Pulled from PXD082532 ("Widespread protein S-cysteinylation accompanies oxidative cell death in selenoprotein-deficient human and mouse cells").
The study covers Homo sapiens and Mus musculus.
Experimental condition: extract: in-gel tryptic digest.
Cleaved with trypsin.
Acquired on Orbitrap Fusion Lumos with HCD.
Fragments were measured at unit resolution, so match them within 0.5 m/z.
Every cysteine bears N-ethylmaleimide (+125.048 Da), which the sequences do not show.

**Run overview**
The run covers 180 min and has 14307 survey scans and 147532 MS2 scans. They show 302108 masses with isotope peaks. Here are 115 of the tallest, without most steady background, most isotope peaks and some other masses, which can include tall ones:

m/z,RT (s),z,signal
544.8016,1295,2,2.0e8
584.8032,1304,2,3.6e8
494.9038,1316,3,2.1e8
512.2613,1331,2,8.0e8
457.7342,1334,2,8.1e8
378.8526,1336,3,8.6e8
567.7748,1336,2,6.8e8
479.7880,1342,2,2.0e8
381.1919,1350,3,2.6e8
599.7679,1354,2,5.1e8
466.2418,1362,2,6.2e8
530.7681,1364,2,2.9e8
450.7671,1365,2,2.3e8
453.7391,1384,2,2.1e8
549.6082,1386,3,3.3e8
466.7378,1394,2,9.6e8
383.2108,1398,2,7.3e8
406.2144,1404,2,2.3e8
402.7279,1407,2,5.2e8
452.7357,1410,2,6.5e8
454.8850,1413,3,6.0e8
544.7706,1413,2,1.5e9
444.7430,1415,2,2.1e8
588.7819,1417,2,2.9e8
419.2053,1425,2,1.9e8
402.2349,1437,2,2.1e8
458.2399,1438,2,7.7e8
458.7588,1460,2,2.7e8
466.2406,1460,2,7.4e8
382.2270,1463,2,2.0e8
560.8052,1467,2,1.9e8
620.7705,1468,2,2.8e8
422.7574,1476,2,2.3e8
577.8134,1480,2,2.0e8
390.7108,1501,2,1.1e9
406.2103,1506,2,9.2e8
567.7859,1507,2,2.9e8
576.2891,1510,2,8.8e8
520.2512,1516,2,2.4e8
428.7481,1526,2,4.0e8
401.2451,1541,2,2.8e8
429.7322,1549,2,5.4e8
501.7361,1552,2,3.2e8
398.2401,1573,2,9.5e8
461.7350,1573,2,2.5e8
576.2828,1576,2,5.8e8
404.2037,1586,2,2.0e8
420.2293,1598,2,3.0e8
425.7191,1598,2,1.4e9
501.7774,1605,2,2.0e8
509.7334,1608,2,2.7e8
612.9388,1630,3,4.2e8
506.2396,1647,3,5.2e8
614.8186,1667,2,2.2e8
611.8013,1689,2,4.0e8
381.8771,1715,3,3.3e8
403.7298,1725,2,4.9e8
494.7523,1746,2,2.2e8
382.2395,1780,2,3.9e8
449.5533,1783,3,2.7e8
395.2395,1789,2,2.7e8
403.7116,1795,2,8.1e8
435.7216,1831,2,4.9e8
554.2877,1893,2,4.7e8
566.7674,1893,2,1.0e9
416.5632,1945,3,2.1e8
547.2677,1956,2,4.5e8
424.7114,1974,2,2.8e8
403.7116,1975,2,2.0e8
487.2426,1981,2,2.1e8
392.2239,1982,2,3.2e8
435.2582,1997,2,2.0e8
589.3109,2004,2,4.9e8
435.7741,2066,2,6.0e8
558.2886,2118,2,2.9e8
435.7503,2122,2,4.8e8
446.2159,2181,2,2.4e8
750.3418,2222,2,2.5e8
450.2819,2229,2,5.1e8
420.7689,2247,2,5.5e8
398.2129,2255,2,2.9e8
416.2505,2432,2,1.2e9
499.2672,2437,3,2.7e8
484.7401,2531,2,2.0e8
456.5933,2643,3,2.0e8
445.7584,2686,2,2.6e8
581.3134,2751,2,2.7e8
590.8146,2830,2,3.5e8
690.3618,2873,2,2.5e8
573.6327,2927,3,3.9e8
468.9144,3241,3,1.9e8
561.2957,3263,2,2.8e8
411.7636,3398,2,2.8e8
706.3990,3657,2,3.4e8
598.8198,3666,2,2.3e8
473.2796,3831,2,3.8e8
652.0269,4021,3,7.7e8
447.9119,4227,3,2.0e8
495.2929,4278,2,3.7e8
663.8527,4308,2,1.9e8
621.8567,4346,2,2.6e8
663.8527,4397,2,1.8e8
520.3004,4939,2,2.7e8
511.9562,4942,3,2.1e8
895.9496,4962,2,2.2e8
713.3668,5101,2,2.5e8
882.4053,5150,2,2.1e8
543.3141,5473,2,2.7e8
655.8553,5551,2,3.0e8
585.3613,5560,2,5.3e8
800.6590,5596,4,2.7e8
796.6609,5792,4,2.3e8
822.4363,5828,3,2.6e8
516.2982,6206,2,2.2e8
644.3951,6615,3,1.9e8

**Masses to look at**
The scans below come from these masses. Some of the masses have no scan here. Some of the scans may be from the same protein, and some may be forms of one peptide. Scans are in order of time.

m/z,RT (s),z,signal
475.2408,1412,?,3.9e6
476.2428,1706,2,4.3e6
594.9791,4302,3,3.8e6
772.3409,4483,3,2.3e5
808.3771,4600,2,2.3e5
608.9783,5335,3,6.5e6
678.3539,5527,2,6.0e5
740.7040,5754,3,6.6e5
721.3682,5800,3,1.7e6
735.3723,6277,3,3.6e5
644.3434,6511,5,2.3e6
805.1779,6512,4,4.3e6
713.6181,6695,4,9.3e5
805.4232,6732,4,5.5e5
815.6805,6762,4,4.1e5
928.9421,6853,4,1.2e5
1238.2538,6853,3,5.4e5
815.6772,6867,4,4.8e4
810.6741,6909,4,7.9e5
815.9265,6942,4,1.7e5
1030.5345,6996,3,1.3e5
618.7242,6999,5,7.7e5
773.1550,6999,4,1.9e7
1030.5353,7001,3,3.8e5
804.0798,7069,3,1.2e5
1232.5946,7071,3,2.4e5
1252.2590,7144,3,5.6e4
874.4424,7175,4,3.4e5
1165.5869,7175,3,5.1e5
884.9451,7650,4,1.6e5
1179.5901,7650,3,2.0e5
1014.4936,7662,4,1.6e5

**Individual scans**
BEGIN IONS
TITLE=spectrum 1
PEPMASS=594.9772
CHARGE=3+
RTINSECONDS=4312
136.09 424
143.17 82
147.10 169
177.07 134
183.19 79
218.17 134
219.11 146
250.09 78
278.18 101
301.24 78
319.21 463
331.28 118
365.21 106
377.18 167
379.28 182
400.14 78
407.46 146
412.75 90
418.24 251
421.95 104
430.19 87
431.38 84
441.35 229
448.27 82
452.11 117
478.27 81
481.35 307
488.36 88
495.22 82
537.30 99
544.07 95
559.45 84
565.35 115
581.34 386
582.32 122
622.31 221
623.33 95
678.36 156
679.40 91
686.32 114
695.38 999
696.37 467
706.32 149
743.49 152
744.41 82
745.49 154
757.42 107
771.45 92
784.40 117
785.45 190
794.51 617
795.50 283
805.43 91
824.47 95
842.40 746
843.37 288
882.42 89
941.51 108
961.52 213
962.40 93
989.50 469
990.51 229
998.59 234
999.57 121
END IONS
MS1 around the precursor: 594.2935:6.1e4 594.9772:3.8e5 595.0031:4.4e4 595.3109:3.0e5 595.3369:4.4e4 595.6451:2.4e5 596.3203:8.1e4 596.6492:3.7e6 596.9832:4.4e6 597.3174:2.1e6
Top hit: VAGHSLGYGFVNYVTAK
Match probability: 0.99
Not ruled out: none in contention
Assignments: 695.38 = y6; 842.40 = b9 or y16++; 794.51 = y7; 989.50 = b10; 696.37 = y6 isotope; 319.21 = y3; 136.09 = Imm-Y; 581.34 = y5; 795.50 = y7 isotope; 418.24 = y4; 998.59 = y9; 990.51 = b10 isotope; 622.31 = b7; 785.45 = b8; 147.10 = y1; 678.36 = y6-NH3; 218.17 = y2; 582.32 = y5 isotope; 999.57 = y9 isotope; 565.35 = b6; 941.51 = y8; 365.21 = b4; 421.95 = b9++; 537.30 = a6; 623.33 = b7 isotope; 412.75 = b9-H2O++; 143.17 = a2; 495.22 = b10++; 183.19 = b4++; 400.14 = y4-H2O; 301.24 = y3-H2O

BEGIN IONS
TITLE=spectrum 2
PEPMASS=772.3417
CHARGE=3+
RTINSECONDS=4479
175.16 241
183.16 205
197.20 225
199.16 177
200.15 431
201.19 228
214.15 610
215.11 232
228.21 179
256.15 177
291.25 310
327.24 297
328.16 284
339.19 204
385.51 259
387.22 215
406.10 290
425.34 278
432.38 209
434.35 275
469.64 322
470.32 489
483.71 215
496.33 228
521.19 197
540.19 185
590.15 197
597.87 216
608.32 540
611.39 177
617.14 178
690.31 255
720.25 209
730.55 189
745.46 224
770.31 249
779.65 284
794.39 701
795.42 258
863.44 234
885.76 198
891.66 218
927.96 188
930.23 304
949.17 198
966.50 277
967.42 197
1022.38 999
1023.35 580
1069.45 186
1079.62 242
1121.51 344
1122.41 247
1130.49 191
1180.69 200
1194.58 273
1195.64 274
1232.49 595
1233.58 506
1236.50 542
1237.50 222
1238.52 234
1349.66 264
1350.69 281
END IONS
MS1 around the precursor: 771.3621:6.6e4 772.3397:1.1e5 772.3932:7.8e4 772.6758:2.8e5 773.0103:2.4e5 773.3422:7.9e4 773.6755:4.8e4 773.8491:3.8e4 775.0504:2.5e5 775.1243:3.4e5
Top hit: AQQM[Oxidation]HTGPVLDVCWSDDGSK
Match probability: 0.99
Not ruled out: none in contention
Assignments: 1022.38 = y8; 794.39 = y7; 1023.35 = y8 isotope; 1236.50 = y10; 608.32 = y6; 200.15 = b2; 1121.51 = y9; 291.25 = y3; 406.10 = y4; 1350.69 = y11 isotope; 966.50 = b9; 434.35 = b8++; 1194.58 = b11; 1349.66 = y11; 795.42 = y7 isotope; 770.31 = b7; 1122.41 = y9 isotope; 1079.62 = b10; 1237.50 = y10 isotope; 597.87 = b11++; 483.71 = b9++; 183.16 = b2-NH3; 967.42 = b9 isotope; 521.19 = y5; 540.19 = b10++

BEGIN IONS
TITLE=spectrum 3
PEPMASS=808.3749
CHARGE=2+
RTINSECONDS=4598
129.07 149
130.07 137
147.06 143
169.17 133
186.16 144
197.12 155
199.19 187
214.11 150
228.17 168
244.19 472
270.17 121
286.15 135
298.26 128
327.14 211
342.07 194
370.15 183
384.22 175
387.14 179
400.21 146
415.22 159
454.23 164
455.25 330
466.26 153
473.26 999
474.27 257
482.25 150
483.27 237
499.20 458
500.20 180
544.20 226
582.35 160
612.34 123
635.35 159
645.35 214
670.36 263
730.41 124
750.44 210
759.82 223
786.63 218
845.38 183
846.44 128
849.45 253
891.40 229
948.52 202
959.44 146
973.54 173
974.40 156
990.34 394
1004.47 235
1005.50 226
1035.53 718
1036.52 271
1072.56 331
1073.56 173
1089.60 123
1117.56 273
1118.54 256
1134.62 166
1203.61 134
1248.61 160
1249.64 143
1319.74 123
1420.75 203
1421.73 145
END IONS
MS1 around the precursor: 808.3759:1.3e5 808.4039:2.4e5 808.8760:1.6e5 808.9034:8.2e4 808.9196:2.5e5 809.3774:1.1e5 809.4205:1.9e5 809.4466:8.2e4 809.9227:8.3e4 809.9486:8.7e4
Top hit: CWEVQDSGQTIPK
Match probability: 0.90
Not ruled out: none in contention
Assignments: 244.19 = y2; 1072.56 = y10; 544.20 = b3; 845.38 = y8; 387.14 = a2; 973.54 = y9; 1073.56 = y10 isotope; 415.22 = b2; 129.07 = y1-H2O; 147.06 = y1; 846.44 = y8 isotope; 730.41 = y7

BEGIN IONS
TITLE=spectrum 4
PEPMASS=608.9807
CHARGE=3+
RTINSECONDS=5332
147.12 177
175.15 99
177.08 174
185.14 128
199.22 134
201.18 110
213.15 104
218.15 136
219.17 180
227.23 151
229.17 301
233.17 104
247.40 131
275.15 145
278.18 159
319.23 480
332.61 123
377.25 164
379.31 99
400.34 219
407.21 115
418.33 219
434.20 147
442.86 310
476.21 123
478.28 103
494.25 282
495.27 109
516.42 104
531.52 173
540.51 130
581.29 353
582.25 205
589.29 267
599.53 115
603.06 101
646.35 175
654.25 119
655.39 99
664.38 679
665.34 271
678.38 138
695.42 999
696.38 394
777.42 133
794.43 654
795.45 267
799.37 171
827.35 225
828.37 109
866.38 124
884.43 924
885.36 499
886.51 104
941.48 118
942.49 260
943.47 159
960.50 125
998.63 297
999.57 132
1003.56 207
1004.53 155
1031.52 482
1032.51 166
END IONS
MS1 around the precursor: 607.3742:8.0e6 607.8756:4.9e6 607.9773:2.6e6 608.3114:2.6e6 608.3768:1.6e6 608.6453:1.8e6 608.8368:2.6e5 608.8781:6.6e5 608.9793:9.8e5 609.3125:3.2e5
Against scan 1, this peptide measures about 42.01 Da heavier. Shared peaks include that scan's y1, y2, y3, y4, y6, y7, y8 and y9. Moved by the same mass, divided by the ion's charge: scan 1's b4 to 407.21, b7 to 664.38, b8 to 827.35, b9++ to 442.86, b10 to 1031.52.
Top hit: [Acetyl]-VAGHSLGYGFVNYVTAK
Match probability: 0.85
Not ruled out: none of these [0.15]
Assignments: 695.42 = y6; 884.43 = b9; 664.38 = b7; 794.43 = y7; 885.36 = b9 isotope; 1031.52 = b10; 319.23 = y3; 696.38 = y6 isotope; 581.29 = y5 or y10++; 442.86 = b9++; 998.63 = y9; 494.25 = b5; 665.34 = b7 isotope; 795.45 = y7 isotope; 589.29 = b6-H2O; 827.35 = b8; 418.33 = y4; 147.12 = y1; 646.35 = b7-H2O; 1032.51 = b10 isotope; 678.38 = y6-NH3; 218.15 = y2; 777.42 = y7-NH3; 999.57 = y9 isotope; 185.14 = a2; 476.21 = b5-H2O; 941.48 = y8; 407.21 = b4; 201.18 = y2-NH3; 495.27 = b5 isotope; 828.37 = b8 isotope; 516.42 = b10++; 213.15 = b2; 603.06 = precursor-H2O+++

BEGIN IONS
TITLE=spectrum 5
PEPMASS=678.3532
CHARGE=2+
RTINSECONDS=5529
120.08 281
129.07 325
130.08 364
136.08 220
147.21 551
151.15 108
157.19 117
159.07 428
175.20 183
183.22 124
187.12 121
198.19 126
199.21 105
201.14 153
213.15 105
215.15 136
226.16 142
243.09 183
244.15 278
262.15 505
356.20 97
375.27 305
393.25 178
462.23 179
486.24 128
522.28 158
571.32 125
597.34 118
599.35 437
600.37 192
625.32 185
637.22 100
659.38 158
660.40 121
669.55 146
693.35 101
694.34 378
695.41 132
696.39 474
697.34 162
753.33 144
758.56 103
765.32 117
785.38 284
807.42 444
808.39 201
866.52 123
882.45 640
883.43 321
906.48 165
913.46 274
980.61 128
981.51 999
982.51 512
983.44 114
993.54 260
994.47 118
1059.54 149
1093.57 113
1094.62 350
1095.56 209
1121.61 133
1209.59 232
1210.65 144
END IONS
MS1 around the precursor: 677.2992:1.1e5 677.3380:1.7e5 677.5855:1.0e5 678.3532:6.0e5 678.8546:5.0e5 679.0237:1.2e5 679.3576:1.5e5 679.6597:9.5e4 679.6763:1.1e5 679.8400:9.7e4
Top hit: [Acetyl]-GSFKYAWVLDK
Match probability: 0.70
Not ruled out: none of these [0.30]
Assignments: 981.51 = b8; 882.45 = b7; 147.21 = y1; 982.51 = b8 isotope; 262.15 = y2; 696.39 = b6; 130.08 = y1-NH3; 1094.62 = b9; 129.07 = y1-H2O; 883.43 = b7 isotope; 375.27 = y3; 120.08 = Imm-F; 244.15 = y2-H2O; 1209.59 = b10; 136.08 = Imm-Y; 1095.56 = b9 isotope; 625.32 = b5; 462.23 = b4; 697.34 = b6 isotope; 669.55 = precursor-H2O++; 1210.65 = b10 isotope; 187.12 = b2; 660.40 = y5

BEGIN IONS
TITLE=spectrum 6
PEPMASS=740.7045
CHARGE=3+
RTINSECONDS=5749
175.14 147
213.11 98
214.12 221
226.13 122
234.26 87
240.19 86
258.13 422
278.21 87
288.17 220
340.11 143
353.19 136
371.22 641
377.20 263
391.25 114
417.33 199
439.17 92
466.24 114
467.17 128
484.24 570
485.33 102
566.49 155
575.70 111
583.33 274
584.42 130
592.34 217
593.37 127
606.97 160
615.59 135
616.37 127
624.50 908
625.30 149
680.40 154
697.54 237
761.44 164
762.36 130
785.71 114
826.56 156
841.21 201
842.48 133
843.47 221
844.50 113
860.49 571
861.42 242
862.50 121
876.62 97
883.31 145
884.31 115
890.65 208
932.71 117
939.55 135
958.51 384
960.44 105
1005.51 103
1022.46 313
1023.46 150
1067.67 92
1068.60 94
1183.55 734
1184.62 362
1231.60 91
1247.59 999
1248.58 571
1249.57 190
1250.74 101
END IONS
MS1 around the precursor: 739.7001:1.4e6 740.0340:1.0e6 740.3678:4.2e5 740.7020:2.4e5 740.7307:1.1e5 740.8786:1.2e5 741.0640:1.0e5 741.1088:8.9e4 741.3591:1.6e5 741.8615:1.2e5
Top hit: [Acetyl]-TNLIVNYLPQNM[Oxidation]TQDELR
Match probability: 0.80
Not ruled out: none of these [0.20]
Assignments: 1247.59 = y10; 624.50 = y10++; 371.22 = b3; 860.49 = b7; 1248.58 = y10 isotope; 484.24 = b4; 258.13 = b2; 1022.46 = y8; 583.33 = b5; 861.42 = b7 isotope; 697.54 = b6; 843.47 = b7-NH3; 288.17 = y2; 417.33 = y3; 761.44 = y6; 680.40 = b6-NH3; 1023.46 = y8 isotope; 175.14 = y1; 353.19 = b3-H2O; 842.48 = b7-H2O; 584.42 = b5 isotope; 466.24 = b4-H2O; 844.50 = b7-NH3 isotope; 575.70 = y9++; 485.33 = b4 isotope; 240.19 = b2-H2O

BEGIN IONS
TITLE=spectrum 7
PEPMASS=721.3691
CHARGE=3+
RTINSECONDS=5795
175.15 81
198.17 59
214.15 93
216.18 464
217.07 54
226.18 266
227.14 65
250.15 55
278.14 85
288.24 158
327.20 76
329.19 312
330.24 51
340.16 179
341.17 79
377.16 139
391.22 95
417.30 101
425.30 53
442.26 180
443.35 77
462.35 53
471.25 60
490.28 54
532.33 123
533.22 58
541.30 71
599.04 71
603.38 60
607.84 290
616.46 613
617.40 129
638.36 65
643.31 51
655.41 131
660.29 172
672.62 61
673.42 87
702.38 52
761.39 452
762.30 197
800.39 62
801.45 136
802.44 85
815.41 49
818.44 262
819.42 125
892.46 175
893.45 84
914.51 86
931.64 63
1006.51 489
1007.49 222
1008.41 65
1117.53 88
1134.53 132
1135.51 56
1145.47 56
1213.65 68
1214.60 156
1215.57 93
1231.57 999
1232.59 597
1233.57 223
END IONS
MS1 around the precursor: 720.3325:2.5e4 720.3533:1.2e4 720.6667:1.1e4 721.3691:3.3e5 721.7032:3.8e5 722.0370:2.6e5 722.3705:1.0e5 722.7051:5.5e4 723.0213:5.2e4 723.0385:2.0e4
Top hit: TNLIVNYLPQNMTQDELR
Match probability: 0.99
Not ruled out: none in contention
Assignments: 1231.57 = y10; 616.46 = y10++; 1232.59 = y10 isotope; 1006.51 = y8; 216.18 = b2; 761.39 = y6; 329.19 = b3; 818.44 = b7; 1007.49 = y8 isotope; 762.30 = y6 isotope; 442.26 = b4; 892.46 = y7; 660.29 = y5; 288.24 = y2; 1214.60 = y10-NH3; 801.45 = b7-NH3; 1134.53 = y9; 655.41 = b6; 819.42 = b7 isotope; 532.33 = y4; 417.30 = y3; 1215.57 = y10-NH3 isotope; 1117.53 = y9-NH3; 914.51 = b8-NH3; 802.44 = b7-NH3 isotope; 893.45 = y7 isotope; 175.15 = y1; 541.30 = b5; 1213.65 = y10-H2O; 638.36 = b6-NH3; 931.64 = b8; 800.39 = b7-H2O; 198.17 = b2-H2O; 533.22 = y4 isotope; 1135.51 = y9 isotope; 425.30 = b4-NH3; 643.31 = y5-NH3

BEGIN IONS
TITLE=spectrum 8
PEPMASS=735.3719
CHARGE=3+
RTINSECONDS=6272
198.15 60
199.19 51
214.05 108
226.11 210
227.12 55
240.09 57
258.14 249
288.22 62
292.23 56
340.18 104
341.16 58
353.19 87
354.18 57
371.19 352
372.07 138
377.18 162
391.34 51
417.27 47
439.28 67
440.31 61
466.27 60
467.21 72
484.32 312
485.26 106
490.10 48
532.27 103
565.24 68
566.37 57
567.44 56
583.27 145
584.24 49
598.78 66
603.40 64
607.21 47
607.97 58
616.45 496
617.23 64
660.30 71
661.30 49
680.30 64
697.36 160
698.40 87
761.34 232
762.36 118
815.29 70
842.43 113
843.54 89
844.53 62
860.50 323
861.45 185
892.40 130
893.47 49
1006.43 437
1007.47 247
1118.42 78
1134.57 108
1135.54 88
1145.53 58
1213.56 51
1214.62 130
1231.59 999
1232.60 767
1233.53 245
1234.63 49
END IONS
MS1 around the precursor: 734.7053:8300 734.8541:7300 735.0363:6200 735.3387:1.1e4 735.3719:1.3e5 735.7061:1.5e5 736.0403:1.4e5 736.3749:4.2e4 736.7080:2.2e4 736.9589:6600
Compared with scan 7, the neutral mass is about 42.01 Da heavier. Recurring here: scan 7's y4, y5, y6, y7, y8, y9, y10 and y10++. Moved by the same mass: that scan's b2 to 258.14, b3 to 371.19, b4 to 484.32, b5 to 583.27, b6 to 697.36.
Top hit: [Acetyl]-TNLIVNYLPQNMTQDELR
Match probability: 0.65
Not ruled out: none of these [0.35]
Assignments: 1231.59 = y10; 1232.60 = y10 isotope; 616.45 = y10++; 1006.43 = y8; 371.19 = b3; 860.50 = b7; 484.32 = b4; 258.14 = b2; 1007.47 = y8 isotope; 761.34 = y6; 861.45 = b7 isotope; 697.36 = b6; 583.27 = b5; 892.40 = y7; 762.36 = y6 isotope; 842.43 = b7-H2O; 1134.57 = y9; 485.26 = b4 isotope; 532.27 = y4; 1135.54 = y9 isotope; 353.19 = b3-H2O; 698.40 = b6 isotope; 467.21 = b4-NH3; 660.30 = y5; 565.24 = b5-H2O; 680.30 = b6-NH3; 288.22 = y2; 466.27 = b4-H2O; 240.09 = b2-H2O; 1213.56 = y10-H2O; 893.47 = y7 isotope; 584.24 = b5 isotope; 417.27 = y3

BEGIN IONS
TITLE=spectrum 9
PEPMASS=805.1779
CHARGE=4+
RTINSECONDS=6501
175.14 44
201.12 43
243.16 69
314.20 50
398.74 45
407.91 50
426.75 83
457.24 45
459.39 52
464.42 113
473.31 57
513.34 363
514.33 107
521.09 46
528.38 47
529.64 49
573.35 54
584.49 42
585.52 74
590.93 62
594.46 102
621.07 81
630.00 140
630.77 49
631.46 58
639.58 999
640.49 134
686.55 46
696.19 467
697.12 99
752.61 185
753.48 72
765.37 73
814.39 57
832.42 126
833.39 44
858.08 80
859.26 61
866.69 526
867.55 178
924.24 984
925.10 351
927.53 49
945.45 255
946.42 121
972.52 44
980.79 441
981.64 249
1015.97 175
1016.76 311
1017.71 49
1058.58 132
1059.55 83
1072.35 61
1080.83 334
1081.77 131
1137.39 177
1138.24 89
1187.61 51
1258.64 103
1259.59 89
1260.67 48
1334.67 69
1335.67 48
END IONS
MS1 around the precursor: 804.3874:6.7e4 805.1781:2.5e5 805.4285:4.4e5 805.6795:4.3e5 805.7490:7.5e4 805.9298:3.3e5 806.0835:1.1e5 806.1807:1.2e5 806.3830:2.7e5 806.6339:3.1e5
Top hit: KDGNASGTTLLEALDCILPPTRPTDKPLR
Match probability: 0.99
Not ruled out: none in contention
Assignments: 639.58 = y11++; 924.24 = y15++; 866.69 = y14++; 696.19 = y12++; 980.79 = y16++; 513.34 = y4; 1080.83 = y18++; 945.45 = b10; 752.61 = y13++ or y19-H2O+++; 1137.39 = y19++; 1015.97 = y17++; 630.00 = b13++; 1058.58 = b11; 832.42 = b9; 946.42 = b10 isotope; 514.33 = y4 isotope; 1258.64 = b13; 594.46 = b12++; 1259.59 = b13 isotope; 1059.55 = b11 isotope; 590.93 = y10++; 814.39 = b9-H2O; 473.31 = b10++; 573.35 = b6; 1187.61 = b12; 927.53 = b10-H2O; 686.55 = b14++; 175.14 = y1; 833.39 = b9 isotope

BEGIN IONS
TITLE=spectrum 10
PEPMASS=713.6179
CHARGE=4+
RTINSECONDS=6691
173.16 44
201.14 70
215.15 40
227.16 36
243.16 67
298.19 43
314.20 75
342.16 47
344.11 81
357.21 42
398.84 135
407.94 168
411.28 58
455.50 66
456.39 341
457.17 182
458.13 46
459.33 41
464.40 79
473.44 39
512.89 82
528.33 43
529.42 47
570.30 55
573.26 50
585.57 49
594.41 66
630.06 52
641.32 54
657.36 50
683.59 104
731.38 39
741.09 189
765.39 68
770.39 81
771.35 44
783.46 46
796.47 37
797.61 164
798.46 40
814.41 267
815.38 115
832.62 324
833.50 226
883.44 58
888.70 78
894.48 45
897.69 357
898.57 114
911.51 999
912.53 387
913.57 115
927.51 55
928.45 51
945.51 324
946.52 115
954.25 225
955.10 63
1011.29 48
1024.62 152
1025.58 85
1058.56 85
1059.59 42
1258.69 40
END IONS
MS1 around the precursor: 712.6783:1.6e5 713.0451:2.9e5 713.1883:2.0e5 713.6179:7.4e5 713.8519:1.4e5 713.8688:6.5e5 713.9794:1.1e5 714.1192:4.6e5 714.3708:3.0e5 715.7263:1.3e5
Compared with scan 9, the neutral mass is about 366.24 Da lighter. The peaks in common include that scan's b6, b10, b10++, b11, b12++, b13 and b13++. Shifted by that mass, divided by the ion's charge: that scan's y11++ to 456.39 (y8++ here), y12++ to 512.89 (y9++ here), y14++ to 683.59 (y11++ here), y15++ to 741.09 (y12++ here), y16++ to 797.61 (y13++ here).
Top hit: KDGNASGTTLLEALDCILPPTRPTDK
Match probability: 0.99
Not ruled out: none in contention
Assignments: 911.51 = y8; 912.53 = y8 isotope; 897.69 = y15++; 456.39 = y8++; 832.62 = y14++ or b9; 945.51 = b10; 814.41 = y7 or b9-H2O; 954.25 = y16++; 741.09 = y12++; 407.94 = y7++ or b9-H2O++; 797.61 = y13++; 1024.62 = y9; 946.52 = b10 isotope; 683.59 = y11++; 1025.58 = y9 isotope; 1058.56 = b11; 512.89 = y9++; 594.41 = b12++; 927.51 = b10-H2O; 630.06 = b13++; 573.26 = b6; 894.48 = y8-NH3; 1059.59 = b11 isotope; 1258.69 = b13; 731.38 = b8; 473.44 = b10++; 796.47 = y7-H2O; 227.16 = b2-NH3

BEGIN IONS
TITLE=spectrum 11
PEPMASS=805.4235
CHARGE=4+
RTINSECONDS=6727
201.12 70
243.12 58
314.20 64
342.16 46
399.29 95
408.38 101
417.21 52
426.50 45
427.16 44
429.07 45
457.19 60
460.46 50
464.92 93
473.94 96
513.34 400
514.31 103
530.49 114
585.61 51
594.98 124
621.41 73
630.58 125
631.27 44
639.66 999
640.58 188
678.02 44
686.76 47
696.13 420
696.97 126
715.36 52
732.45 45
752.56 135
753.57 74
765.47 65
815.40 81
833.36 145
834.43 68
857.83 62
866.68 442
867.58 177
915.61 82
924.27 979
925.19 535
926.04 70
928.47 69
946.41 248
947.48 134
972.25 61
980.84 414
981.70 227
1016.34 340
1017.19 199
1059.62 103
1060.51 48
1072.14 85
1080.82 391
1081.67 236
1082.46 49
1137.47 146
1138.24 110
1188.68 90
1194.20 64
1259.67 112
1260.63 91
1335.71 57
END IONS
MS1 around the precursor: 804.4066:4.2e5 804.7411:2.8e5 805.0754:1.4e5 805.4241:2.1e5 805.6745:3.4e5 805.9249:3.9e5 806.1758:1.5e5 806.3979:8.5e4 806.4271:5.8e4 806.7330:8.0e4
Relative to scan 9, this peptide measures about 0.98 Da heavier. The peaks in common include that scan's y11++, y12++, y14++, y15++, y16++, y17++, y18++ and y19++.
Top hit: KDGN[Deamidated]ASGTTLLEALDCILPPTRPTDKPLR
Match probability: 0.90
Not ruled out: none in contention
Assignments: 639.66 = y11++; 924.27 = y15++; 866.68 = y14++; 696.13 = y12++; 980.84 = y16++; 513.34 = y4; 1080.82 = y18++; 1016.34 = y17++; 946.41 = b10; 1137.47 = y19++; 833.36 = b9; 752.56 = y13++ or y19-H2O+++; 947.48 = b10 isotope; 630.58 = b13++; 594.98 = b12++; 530.49 = b11++; 1259.67 = b13 or y11-H2O; 514.31 = y4 isotope; 1059.62 = b11; 473.94 = b10++; 399.29 = b4-NH3; 815.40 = b9-H2O; 928.47 = b10-H2O; 834.43 = b9 isotope; 417.21 = b9++; 1060.51 = b11 isotope; 686.76 = b14++; 732.45 = b8; 631.27 = b7

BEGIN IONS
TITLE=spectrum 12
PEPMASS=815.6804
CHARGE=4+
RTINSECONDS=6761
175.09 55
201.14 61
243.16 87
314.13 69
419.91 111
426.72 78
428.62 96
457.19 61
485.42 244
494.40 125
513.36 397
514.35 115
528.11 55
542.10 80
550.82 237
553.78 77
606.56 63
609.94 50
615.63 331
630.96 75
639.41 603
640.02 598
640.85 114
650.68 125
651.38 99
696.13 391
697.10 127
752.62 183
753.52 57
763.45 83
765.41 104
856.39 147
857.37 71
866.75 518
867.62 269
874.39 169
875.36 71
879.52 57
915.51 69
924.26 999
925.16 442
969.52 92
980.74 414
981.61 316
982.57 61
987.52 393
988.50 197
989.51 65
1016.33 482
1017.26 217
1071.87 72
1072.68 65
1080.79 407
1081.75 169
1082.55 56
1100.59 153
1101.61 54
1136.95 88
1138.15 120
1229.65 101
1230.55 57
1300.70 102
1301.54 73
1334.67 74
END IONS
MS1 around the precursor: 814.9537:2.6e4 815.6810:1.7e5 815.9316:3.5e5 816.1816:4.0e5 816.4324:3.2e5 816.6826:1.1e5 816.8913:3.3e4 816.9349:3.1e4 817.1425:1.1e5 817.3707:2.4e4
Top hit: [Acetyl]-KDGNASGTTLLEALDCILPPTRPTDKPLR
Match probability: 0.45
Not ruled out: none of these [0.55]
Assignments: 924.26 = y15++; 639.41 = y11++; 866.75 = y14++; 1016.33 = y17++; 980.74 = y16++; 1080.79 = y18++; 513.36 = y4; 987.52 = b10; 696.13 = y12++; 615.63 = b12++; 485.42 = b10-H2O++; 550.82 = b11++; 988.50 = b10 isotope; 752.62 = y13++ or y19-H2O+++; 874.39 = b9; 1100.59 = b11; 856.39 = b9-H2O; 494.40 = b10++; 514.35 = y4 isotope; 1300.70 = b13; 1229.65 = b12; 969.52 = b10-H2O; 1136.95 = y19++; 1301.54 = b13 isotope; 875.36 = b9 isotope; 457.19 = b4; 1230.55 = b12 isotope; 175.09 = y1; 1101.61 = b11 isotope

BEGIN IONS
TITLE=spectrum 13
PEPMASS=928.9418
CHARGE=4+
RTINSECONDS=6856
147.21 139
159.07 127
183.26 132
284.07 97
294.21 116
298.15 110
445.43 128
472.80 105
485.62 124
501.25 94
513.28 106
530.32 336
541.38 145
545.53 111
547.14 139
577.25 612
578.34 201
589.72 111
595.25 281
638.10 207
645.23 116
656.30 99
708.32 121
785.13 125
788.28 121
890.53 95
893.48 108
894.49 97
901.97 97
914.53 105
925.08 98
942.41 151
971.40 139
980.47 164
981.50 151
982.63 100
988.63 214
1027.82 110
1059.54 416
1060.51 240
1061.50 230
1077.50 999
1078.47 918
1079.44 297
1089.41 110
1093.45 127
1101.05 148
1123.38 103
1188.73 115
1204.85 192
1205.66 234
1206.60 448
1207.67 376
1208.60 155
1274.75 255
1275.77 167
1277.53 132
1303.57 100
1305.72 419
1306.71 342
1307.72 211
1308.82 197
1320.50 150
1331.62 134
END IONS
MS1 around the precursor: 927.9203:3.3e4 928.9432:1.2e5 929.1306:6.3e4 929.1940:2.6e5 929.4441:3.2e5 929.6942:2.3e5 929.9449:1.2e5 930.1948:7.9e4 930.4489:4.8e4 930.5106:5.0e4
Top hit: KIGYNPDTVAFVPISGWNGDNM[Oxidation]LEPSAN[Deamidated]MPWFK
Match probability: 0.90
Not ruled out: none in contention
Assignments: 1078.47 = y9; 577.25 = y4; 1206.60 = b11; 1305.72 = b12; 1059.54 = b10; 1207.67 = b11 isotope; 1306.71 = b12 isotope; 530.32 = b10++; 1079.44 = y9 isotope; 988.63 = b9; 578.34 = y4 isotope; 1204.85 = y21++; 980.47 = b18++; 1320.50 = y11; 971.40 = b9-NH3 or b18-H2O++; 147.21 = y1; 445.43 = b8++; 159.07 = Imm-W; 708.32 = y5; 788.28 = b7; 294.21 = y2; 914.53 = b17-H2O++; 1303.57 = y11-NH3; 656.30 = b6-NH3

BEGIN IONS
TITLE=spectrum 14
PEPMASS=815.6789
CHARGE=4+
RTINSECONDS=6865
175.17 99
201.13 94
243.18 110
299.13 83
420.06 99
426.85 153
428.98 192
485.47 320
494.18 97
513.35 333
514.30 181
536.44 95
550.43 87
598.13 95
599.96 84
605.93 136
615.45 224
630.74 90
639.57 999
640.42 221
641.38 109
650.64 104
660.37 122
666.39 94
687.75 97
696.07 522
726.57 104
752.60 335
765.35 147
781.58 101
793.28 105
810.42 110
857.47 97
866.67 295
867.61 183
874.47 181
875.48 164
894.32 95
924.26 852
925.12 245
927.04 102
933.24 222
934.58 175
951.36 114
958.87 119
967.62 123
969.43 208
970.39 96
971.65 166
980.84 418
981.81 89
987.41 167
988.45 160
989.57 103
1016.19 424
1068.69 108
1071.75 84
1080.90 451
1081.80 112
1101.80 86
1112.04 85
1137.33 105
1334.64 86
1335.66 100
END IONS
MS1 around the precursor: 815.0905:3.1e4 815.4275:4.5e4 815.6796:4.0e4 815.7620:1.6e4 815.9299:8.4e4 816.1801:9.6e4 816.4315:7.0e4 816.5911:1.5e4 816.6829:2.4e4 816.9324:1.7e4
Top hit: no confident match

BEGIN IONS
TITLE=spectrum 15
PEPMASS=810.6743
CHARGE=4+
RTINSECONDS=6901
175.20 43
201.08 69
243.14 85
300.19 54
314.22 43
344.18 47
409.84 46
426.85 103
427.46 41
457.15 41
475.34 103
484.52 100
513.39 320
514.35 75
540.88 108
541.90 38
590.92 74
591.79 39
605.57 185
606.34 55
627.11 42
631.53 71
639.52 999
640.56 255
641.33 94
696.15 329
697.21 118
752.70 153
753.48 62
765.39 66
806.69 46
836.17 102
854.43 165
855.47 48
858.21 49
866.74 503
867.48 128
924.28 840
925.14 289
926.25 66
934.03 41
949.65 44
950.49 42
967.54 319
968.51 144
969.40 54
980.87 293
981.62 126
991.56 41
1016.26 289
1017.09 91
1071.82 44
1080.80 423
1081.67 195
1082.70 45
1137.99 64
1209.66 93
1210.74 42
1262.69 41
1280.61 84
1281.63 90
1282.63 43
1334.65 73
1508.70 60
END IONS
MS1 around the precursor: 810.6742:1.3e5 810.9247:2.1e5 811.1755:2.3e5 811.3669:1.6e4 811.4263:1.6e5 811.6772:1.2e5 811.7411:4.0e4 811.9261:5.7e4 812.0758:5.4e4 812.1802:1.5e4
Top hit: none found

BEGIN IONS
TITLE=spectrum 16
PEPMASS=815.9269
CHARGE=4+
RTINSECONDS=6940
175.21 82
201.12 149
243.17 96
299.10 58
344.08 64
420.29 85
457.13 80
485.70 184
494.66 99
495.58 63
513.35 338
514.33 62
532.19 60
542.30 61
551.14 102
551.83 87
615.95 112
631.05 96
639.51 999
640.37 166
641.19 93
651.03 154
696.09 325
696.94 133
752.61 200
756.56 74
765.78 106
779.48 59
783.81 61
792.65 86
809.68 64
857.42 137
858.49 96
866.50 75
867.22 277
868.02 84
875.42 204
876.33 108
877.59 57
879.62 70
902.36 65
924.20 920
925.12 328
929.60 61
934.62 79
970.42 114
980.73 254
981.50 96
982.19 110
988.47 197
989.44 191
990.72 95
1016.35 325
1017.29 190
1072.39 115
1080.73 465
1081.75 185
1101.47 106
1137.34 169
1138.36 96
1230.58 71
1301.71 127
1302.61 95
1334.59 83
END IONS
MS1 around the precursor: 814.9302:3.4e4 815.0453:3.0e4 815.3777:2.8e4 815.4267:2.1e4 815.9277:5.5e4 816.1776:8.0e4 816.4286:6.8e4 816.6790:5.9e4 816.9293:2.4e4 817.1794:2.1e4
Top hit: [Carbamyl]-KDGNASGTTLLEALDCILPPTRPTDKPLR
Match probability: 0.45
Not ruled out: none of these [0.55]
Assignments: 639.51 = y11++; 924.20 = y15++; 1080.73 = y18++; 513.35 = y4; 1016.35 = y17++; 696.09 = y12++; 980.73 = y16++; 875.42 = b9; 752.61 = y13++ or y19-H2O+++; 988.47 = b10; 1137.34 = y19++; 857.42 = b9-H2O or y14-H2O++; 1301.71 = b13; 970.42 = b10-H2O; 615.95 = b12++; 876.33 = b9 isotope; 1101.47 = b11; 765.78 = b15++; 494.66 = b10++; 1302.61 = b13 isotope; 175.21 = y1; 866.50 = y14++; 1230.58 = b12; 879.62 = b16++; 344.08 = b3; 514.33 = y4 isotope

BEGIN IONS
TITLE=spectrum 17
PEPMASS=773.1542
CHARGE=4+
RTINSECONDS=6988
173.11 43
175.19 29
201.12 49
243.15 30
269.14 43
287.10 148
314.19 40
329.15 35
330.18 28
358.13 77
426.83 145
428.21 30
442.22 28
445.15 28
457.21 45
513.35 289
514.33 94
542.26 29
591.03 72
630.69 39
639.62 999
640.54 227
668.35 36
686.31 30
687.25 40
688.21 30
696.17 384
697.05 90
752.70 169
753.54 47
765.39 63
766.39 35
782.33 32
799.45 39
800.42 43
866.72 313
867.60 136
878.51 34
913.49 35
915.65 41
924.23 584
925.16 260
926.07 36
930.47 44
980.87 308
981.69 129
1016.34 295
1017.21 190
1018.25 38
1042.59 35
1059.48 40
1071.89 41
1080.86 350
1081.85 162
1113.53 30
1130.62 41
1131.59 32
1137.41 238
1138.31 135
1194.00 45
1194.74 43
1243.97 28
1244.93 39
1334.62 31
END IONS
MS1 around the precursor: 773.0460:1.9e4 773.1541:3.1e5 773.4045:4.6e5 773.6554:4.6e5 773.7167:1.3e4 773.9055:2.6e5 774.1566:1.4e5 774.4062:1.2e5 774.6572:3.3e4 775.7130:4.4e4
Against scan 9, this peptide measures about 128.09 Da lighter. Shared peaks include that scan's y11++, y12++, y14++, y15++, y16++, y17++, y18++ and y19++. Moved by the same mass: scan 9's b6 to 445.15 (b5 here), b11 to 930.47 (b10 here), b12 to 1059.48 (b11 here), b13 to 1130.62 (b12 here).
Top hit: DGNASGTTLLEALDCILPPTRPTDKPLR
Match probability: 0.99
Not ruled out: none in contention
Assignments: 639.62 = y11++; 924.23 = y15++; 696.17 = y12++; 1080.86 = y18++; 866.72 = y14++; 980.87 = y16++; 1016.34 = y17++; 513.35 = y4; 1137.41 = y19++; 752.70 = y13++ or y19-H2O+++; 287.10 = b3; 514.33 = y4 isotope; 358.13 = b4; 591.03 = y10++; 930.47 = b10; 173.11 = b2; 269.14 = b3-H2O; 800.42 = b9-NH3; 1130.62 = b12; 1059.48 = b11; 687.25 = b8-NH3; 799.45 = b9-H2O; 913.49 = b10-NH3; 1131.59 = b12 isotope; 686.31 = b8-H2O; 1113.53 = b12-NH3; 428.21 = b5-NH3; 175.19 = y1; 445.15 = b5

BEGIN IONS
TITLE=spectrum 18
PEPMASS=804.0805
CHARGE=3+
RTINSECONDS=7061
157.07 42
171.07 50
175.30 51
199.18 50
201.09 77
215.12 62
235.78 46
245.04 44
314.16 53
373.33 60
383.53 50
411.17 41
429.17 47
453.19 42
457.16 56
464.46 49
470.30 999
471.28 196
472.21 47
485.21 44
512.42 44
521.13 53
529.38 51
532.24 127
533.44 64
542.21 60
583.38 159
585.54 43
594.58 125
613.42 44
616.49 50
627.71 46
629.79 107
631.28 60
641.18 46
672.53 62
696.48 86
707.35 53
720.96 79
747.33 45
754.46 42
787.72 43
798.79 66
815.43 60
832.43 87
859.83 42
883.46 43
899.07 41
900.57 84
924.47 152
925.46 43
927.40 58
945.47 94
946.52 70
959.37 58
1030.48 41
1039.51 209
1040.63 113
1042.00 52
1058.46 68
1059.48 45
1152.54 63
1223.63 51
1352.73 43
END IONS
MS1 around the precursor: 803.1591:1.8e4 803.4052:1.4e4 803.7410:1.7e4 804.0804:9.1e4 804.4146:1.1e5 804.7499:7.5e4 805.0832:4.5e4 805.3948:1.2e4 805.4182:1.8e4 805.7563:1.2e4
Relative to scan 10, this peptide measures about 441.22 Da lighter. Shared peaks include that scan's b10, b11, b12++ and b13++. Moved by the same mass, divided by the ion's charge: scan 10's y8 to 470.30 (y4 here), y8++ to 235.78 (y4++ here), y9 to 583.38 (y5 here).
Top hit: KDGNASGTTLLEALDCILPPTR
Match probability: 0.99
Not ruled out: none in contention
Assignments: 470.30 = y4; 1039.51 = y8; 471.28 = y4 isotope; 583.38 = y5; 924.47 = y7; 594.58 = b12++; 1040.63 = y8 isotope; 629.79 = b13++; 945.47 = b10; 832.43 = b9; 696.48 = y6; 946.52 = b10 isotope; 1058.46 = b11; 1152.54 = y9; 815.43 = b9-NH3; 373.33 = y3; 927.40 = b10-H2O; 1223.63 = y10; 235.78 = y4++; 1059.48 = b11 isotope; 925.46 = y7 isotope; 1352.73 = y11; 453.19 = y4-NH3; 157.07 = y1-H2O

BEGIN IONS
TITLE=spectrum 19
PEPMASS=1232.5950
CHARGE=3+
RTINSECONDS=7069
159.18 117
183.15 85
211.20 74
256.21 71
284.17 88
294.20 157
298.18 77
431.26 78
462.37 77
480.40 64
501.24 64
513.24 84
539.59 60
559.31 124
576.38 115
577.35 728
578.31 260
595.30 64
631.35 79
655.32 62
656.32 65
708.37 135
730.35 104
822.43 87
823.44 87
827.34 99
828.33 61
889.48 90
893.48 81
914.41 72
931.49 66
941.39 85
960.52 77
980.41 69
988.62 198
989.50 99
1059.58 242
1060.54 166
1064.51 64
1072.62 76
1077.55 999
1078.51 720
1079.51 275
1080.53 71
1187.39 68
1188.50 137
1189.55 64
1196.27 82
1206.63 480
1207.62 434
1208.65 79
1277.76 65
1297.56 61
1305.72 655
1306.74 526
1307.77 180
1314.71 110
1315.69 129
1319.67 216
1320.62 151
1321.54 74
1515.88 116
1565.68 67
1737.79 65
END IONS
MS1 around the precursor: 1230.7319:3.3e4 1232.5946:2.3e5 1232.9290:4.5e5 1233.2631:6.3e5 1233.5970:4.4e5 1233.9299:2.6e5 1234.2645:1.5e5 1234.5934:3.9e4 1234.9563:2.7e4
Compared with scan 13, this peptide measures about 16.97 Da lighter. Shared peaks include scan 13's b9, b10, b12, y2, y4 and y5. Moved by the same mass, divided by the ion's charge: scan 13's y21++ to 1196.27.
Top hit: KIGYNPDTVAFVPISGWNGDNMLEPSANMPWFK
Match probability: 0.99
Not ruled out: none in contention
Assignments: 1077.55 = y9; 577.35 = y4; 1078.51 = y9 isotope; 1305.72 = b12; 1306.74 = b12 isotope; 1206.63 = y10 or b11; 578.31 = y4 isotope; 1059.58 = b10; 1319.67 = y11; 988.62 = b9; 294.20 = y2; 1320.62 = y11 isotope; 708.37 = y5; 559.31 = b5-NH3 or y4-H2O; 159.18 = Imm-W; 1515.88 = b14; 576.38 = b5; 989.50 = b9 isotope; 889.48 = b8; 822.43 = y6; 1196.27 = y21++; 893.48 = y7; 960.52 = a9; 914.41 = b17-H2O++; 980.41 = y8; 1277.76 = a12; 656.32 = b6-NH3; 480.40 = y3; 655.32 = b6-H2O; 539.59 = y9++

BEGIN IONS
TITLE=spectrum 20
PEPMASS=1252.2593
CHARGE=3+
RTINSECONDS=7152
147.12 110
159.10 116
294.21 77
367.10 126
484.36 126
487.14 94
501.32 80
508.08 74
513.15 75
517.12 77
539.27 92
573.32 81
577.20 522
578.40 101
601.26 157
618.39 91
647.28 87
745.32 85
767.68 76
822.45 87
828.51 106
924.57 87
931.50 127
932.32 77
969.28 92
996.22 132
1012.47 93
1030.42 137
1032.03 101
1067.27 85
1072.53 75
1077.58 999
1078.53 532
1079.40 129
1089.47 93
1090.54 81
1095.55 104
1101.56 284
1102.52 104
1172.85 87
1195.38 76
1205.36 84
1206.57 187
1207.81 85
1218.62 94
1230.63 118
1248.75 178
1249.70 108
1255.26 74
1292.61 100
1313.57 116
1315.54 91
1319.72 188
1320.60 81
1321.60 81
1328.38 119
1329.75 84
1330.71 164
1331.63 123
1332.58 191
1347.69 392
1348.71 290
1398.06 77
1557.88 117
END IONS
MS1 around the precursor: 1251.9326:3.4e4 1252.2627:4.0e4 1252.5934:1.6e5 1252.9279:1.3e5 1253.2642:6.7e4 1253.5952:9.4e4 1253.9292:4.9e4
Top hit: [Carbamyl]-KIGYNPDTVAFVPISGWNGDNM[Oxidation]LEPSANMPWFK
Match probability: 0.25
Not ruled out: none of these [0.75]
Assignments: 1077.58 = y9; 1078.53 = y9 isotope; 577.20 = y4; 1319.72 = y11; 1206.57 = y10; 1330.71 = b12-H2O or b24-H2O++; 601.26 = b5-H2O; 1030.42 = b19++; 159.10 = Imm-W; 147.12 = y1; 1218.62 = b22++; 539.27 = y9++; 822.45 = y6; 1320.60 = y11 isotope; 294.21 = y2

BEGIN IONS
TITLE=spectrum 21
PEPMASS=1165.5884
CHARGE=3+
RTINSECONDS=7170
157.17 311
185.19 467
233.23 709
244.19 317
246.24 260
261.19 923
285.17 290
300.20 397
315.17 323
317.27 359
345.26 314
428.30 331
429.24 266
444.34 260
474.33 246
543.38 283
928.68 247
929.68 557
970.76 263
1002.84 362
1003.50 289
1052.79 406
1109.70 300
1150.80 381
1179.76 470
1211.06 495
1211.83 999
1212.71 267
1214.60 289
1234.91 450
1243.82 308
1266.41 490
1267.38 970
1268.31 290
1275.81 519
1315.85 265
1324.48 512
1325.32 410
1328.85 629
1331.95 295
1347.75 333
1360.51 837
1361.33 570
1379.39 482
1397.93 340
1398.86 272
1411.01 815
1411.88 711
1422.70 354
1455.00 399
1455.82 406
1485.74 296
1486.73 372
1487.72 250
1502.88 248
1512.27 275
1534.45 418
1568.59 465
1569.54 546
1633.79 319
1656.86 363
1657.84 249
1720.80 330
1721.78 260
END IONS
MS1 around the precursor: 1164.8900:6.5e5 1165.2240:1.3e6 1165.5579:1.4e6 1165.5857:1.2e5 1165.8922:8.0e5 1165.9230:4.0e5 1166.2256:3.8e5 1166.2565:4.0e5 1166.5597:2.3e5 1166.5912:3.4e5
Top hit: LFVGGLNFNTDEQALEDHFSSFGPISEVVVVK
Match probability: 0.90
Not ruled out: none in contention
Assignments: 1267.38 = y23++; 261.19 = b2; 233.23 = a2; 1324.48 = y24++; 1568.59 = y29++; 1234.91 = b22++; 1455.00 = y26++; 1397.93 = y25++; 1347.75 = y13; 345.26 = y3; 543.38 = y5; 444.34 = y4; 246.24 = y2; 474.33 = b5

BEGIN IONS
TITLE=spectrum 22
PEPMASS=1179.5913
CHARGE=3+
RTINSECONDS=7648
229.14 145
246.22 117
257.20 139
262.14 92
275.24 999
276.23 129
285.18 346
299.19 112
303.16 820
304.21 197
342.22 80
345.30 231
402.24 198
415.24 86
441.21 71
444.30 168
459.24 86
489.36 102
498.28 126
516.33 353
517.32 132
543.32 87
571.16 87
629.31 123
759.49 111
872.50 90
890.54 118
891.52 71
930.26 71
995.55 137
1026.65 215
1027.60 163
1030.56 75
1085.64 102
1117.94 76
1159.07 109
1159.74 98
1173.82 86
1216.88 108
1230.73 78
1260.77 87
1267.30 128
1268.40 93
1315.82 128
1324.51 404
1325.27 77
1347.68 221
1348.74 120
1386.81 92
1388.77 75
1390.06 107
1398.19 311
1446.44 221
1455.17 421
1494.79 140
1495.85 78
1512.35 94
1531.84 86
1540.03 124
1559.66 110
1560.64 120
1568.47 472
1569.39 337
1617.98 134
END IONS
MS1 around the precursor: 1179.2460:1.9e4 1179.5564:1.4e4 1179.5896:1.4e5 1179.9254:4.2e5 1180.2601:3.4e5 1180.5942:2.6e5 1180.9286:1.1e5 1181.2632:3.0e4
Compared with scan 21, this peptide measures about 42.01 Da heavier. The peaks in common include scan 21's y3, y4, y5, y13, y23++, y24++, y26++ and y29++. Shifted by that mass: scan 21's b2 to 303.16, b5 to 516.33.
Top hit: [Acetyl]-LFVGGLNFNTDEQALEDHFSSFGPISEVVVVK
Match probability: 0.85
Not ruled out: none of these [0.15]
Assignments: 275.24 = a2; 303.16 = b2; 1568.47 = y29++; 1455.17 = y26++; 1324.51 = y24++; 516.33 = b5; 285.18 = b2-H2O; 345.30 = y3; 1347.68 = y13; 1026.65 = y10; 402.24 = b3; 444.30 = y4; 1027.60 = y10 isotope; 229.14 = y2-NH3; 1494.79 = y14; 1617.98 = y30++; 517.32 = b5 isotope; 1267.30 = y23++; 498.28 = b5-H2O; 1540.03 = y28++; 629.31 = b6; 1348.74 = y13 isotope; 890.54 = b8; 246.22 = y2; 759.49 = y7; 1159.07 = y21++; 1216.88 = y22++; 1390.06 = b25++; 1085.64 = y20-H2O++; 872.50 = y8; 543.32 = y5; 1260.77 = y12; 459.24 = b4; 1495.85 = y14 isotope; 1388.77 = y25-H2O++; 1030.56 = y19++; 441.21 = b4-H2O; 891.52 = b8 isotope

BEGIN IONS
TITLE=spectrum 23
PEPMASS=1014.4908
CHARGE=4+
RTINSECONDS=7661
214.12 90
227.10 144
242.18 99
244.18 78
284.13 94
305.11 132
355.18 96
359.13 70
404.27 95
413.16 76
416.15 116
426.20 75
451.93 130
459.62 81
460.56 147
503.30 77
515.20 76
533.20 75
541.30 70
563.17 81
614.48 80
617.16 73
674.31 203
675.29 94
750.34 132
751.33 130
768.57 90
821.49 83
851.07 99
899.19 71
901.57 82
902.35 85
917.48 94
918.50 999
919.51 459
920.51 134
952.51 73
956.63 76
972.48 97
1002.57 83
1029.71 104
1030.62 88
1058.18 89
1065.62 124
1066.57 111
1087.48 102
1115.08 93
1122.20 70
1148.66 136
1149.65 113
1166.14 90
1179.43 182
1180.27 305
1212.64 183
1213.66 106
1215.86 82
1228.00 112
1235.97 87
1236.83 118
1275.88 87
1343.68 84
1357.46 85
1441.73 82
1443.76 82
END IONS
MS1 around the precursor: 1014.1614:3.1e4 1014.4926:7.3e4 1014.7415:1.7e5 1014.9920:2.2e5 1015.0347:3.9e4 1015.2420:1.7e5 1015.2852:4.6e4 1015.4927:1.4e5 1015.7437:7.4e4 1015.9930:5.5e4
Top hit: EGPEGANLFIYHLPQEFGDQDLLQMFM[Oxidation]PFGNVVSAK
Match probability: 0.98
Not ruled out: none in contention
Assignments: 918.50 = y9; 919.51 = y9 isotope; 674.31 = y7; 1212.64 = y11; 1179.43 = b21++; 305.11 = y3; 750.34 = b8-H2O; 1065.62 = y10; 1213.66 = y11 isotope; 404.27 = y4; 675.29 = y7 isotope; 284.13 = b3; 1058.18 = b19++; 1235.97 = b22++; 1343.68 = y12; 821.49 = y8; 1441.73 = b13; 901.57 = y9-NH3; 503.30 = y5; 413.16 = b4; 533.20 = y10++; 617.16 = y6; 541.30 = b6

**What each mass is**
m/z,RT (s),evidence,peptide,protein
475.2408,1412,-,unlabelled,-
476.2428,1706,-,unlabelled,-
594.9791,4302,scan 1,VAGHSLGYGFVNYVTAK,ELAVL1
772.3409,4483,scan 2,AQQM[Oxidation]HTGPVLDVCWSDDGSK,RAE1
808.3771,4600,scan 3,CWEVQDSGQTIPK,RAE1
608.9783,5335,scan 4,[Acetyl]-VAGHSLGYGFVNYVTAK,ELAVL1
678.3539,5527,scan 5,[Acetyl]-GSFKYAWVLDK (uncertain),"EEF1A1 (or a close relative), if the peptide is right"
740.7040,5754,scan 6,[Acetyl]-TNLIVNYLPQNM[Oxidation]TQDELR (uncertain),"ELAVL1, if the peptide is right"
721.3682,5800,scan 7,TNLIVNYLPQNMTQDELR,ELAVL1
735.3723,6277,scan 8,[Acetyl]-TNLIVNYLPQNMTQDELR (uncertain),"ELAVL1, if the peptide is right"
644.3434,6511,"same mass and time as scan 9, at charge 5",KDGNASGTTLLEALDCILPPTRPTDKPLR,EEF1A1 (or a close relative)
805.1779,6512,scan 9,KDGNASGTTLLEALDCILPPTRPTDKPLR,EEF1A1 (or a close relative)
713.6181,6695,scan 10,KDGNASGTTLLEALDCILPPTRPTDK,EEF1A1 (or a close relative)
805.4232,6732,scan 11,KDGN[Deamidated]ASGTTLLEALDCILPPTRPTDKPLR,EEF1A1 (or a close relative)
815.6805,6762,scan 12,[Acetyl]-KDGNASGTTLLEALDCILPPTRPTDKPLR (only a guess),"EEF1A1 (or a close relative), if the peptide is right"
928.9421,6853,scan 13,KIGYNPDTVAFVPISGWNGDNM[Oxidation]LEPSAN[Deamidated]MPWFK,EEF1A1 (or a close relative)
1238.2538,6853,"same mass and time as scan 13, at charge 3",KIGYNPDTVAFVPISGWNGDNM[Oxidation]LEPSAN[Deamidated]MPWFK,EEF1A1 (or a close relative)
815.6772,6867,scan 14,unlabelled,-
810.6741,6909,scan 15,unlabelled,-
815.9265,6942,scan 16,[Carbamyl]-KDGNASGTTLLEALDCILPPTRPTDKPLR (only a guess),"EEF1A1 (or a close relative), if the peptide is right"
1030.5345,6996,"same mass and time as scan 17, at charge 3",DGNASGTTLLEALDCILPPTRPTDKPLR,EEF1A1 (or a close relative)
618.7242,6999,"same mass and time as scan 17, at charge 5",DGNASGTTLLEALDCILPPTRPTDKPLR,EEF1A1 (or a close relative)
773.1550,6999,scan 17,DGNASGTTLLEALDCILPPTRPTDKPLR,EEF1A1 (or a close relative)
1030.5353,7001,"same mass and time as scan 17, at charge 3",DGNASGTTLLEALDCILPPTRPTDKPLR,EEF1A1 (or a close relative)
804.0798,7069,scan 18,KDGNASGTTLLEALDCILPPTR,EEF1A1 (or a close relative)
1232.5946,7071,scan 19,KIGYNPDTVAFVPISGWNGDNMLEPSANMPWFK,EEF1A1 (or a close relative)
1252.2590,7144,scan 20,[Carbamyl]-KIGYNPDTVAFVPISGWNGDNM[Oxidation]LEPSANMPWFK (only a guess),"EEF1A1 (or a close relative), if the peptide is right"
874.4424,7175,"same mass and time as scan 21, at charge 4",LFVGGLNFNTDEQALEDHFSSFGPISEVVVVK,RBM3
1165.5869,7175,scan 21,LFVGGLNFNTDEQALEDHFSSFGPISEVVVVK,RBM3
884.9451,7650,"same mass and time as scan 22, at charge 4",[Acetyl]-LFVGGLNFNTDEQALEDHFSSFGPISEVVVVK,RBM3
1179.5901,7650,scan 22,[Acetyl]-LFVGGLNFNTDEQALEDHFSSFGPISEVVVVK,RBM3
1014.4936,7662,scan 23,EGPEGANLFIYHLPQEFGDQDLLQMFM[Oxidation]PFGNVVSAK,CELF1

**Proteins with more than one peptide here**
- Scans 1, 4 and 7: 2 peptides of ELAV-like protein 1 (ELAVL1, Q15717, Homo sapiens). These scans cover residues 20-37 and 56-72 of its 326 residues. Scans 6 and 8 may belong here too.
- Scans 2 and 3: 2 peptides of mRNA export factor RAE1 (RAE1, P78406, Homo sapiens). These scans cover residues 68-100 of its 368 residues.
- Scans 9, 10, 11, 13, 17, 18 and 19: 5 peptides of Elongation factor 1-alpha 1 (EEF1A1, P68104, Homo sapiens). These scans cover residues 180-212 and 219-247 of its 462 residues. Each could also come from a close relative. Scans 5, 12, 16 and 20 may belong here too.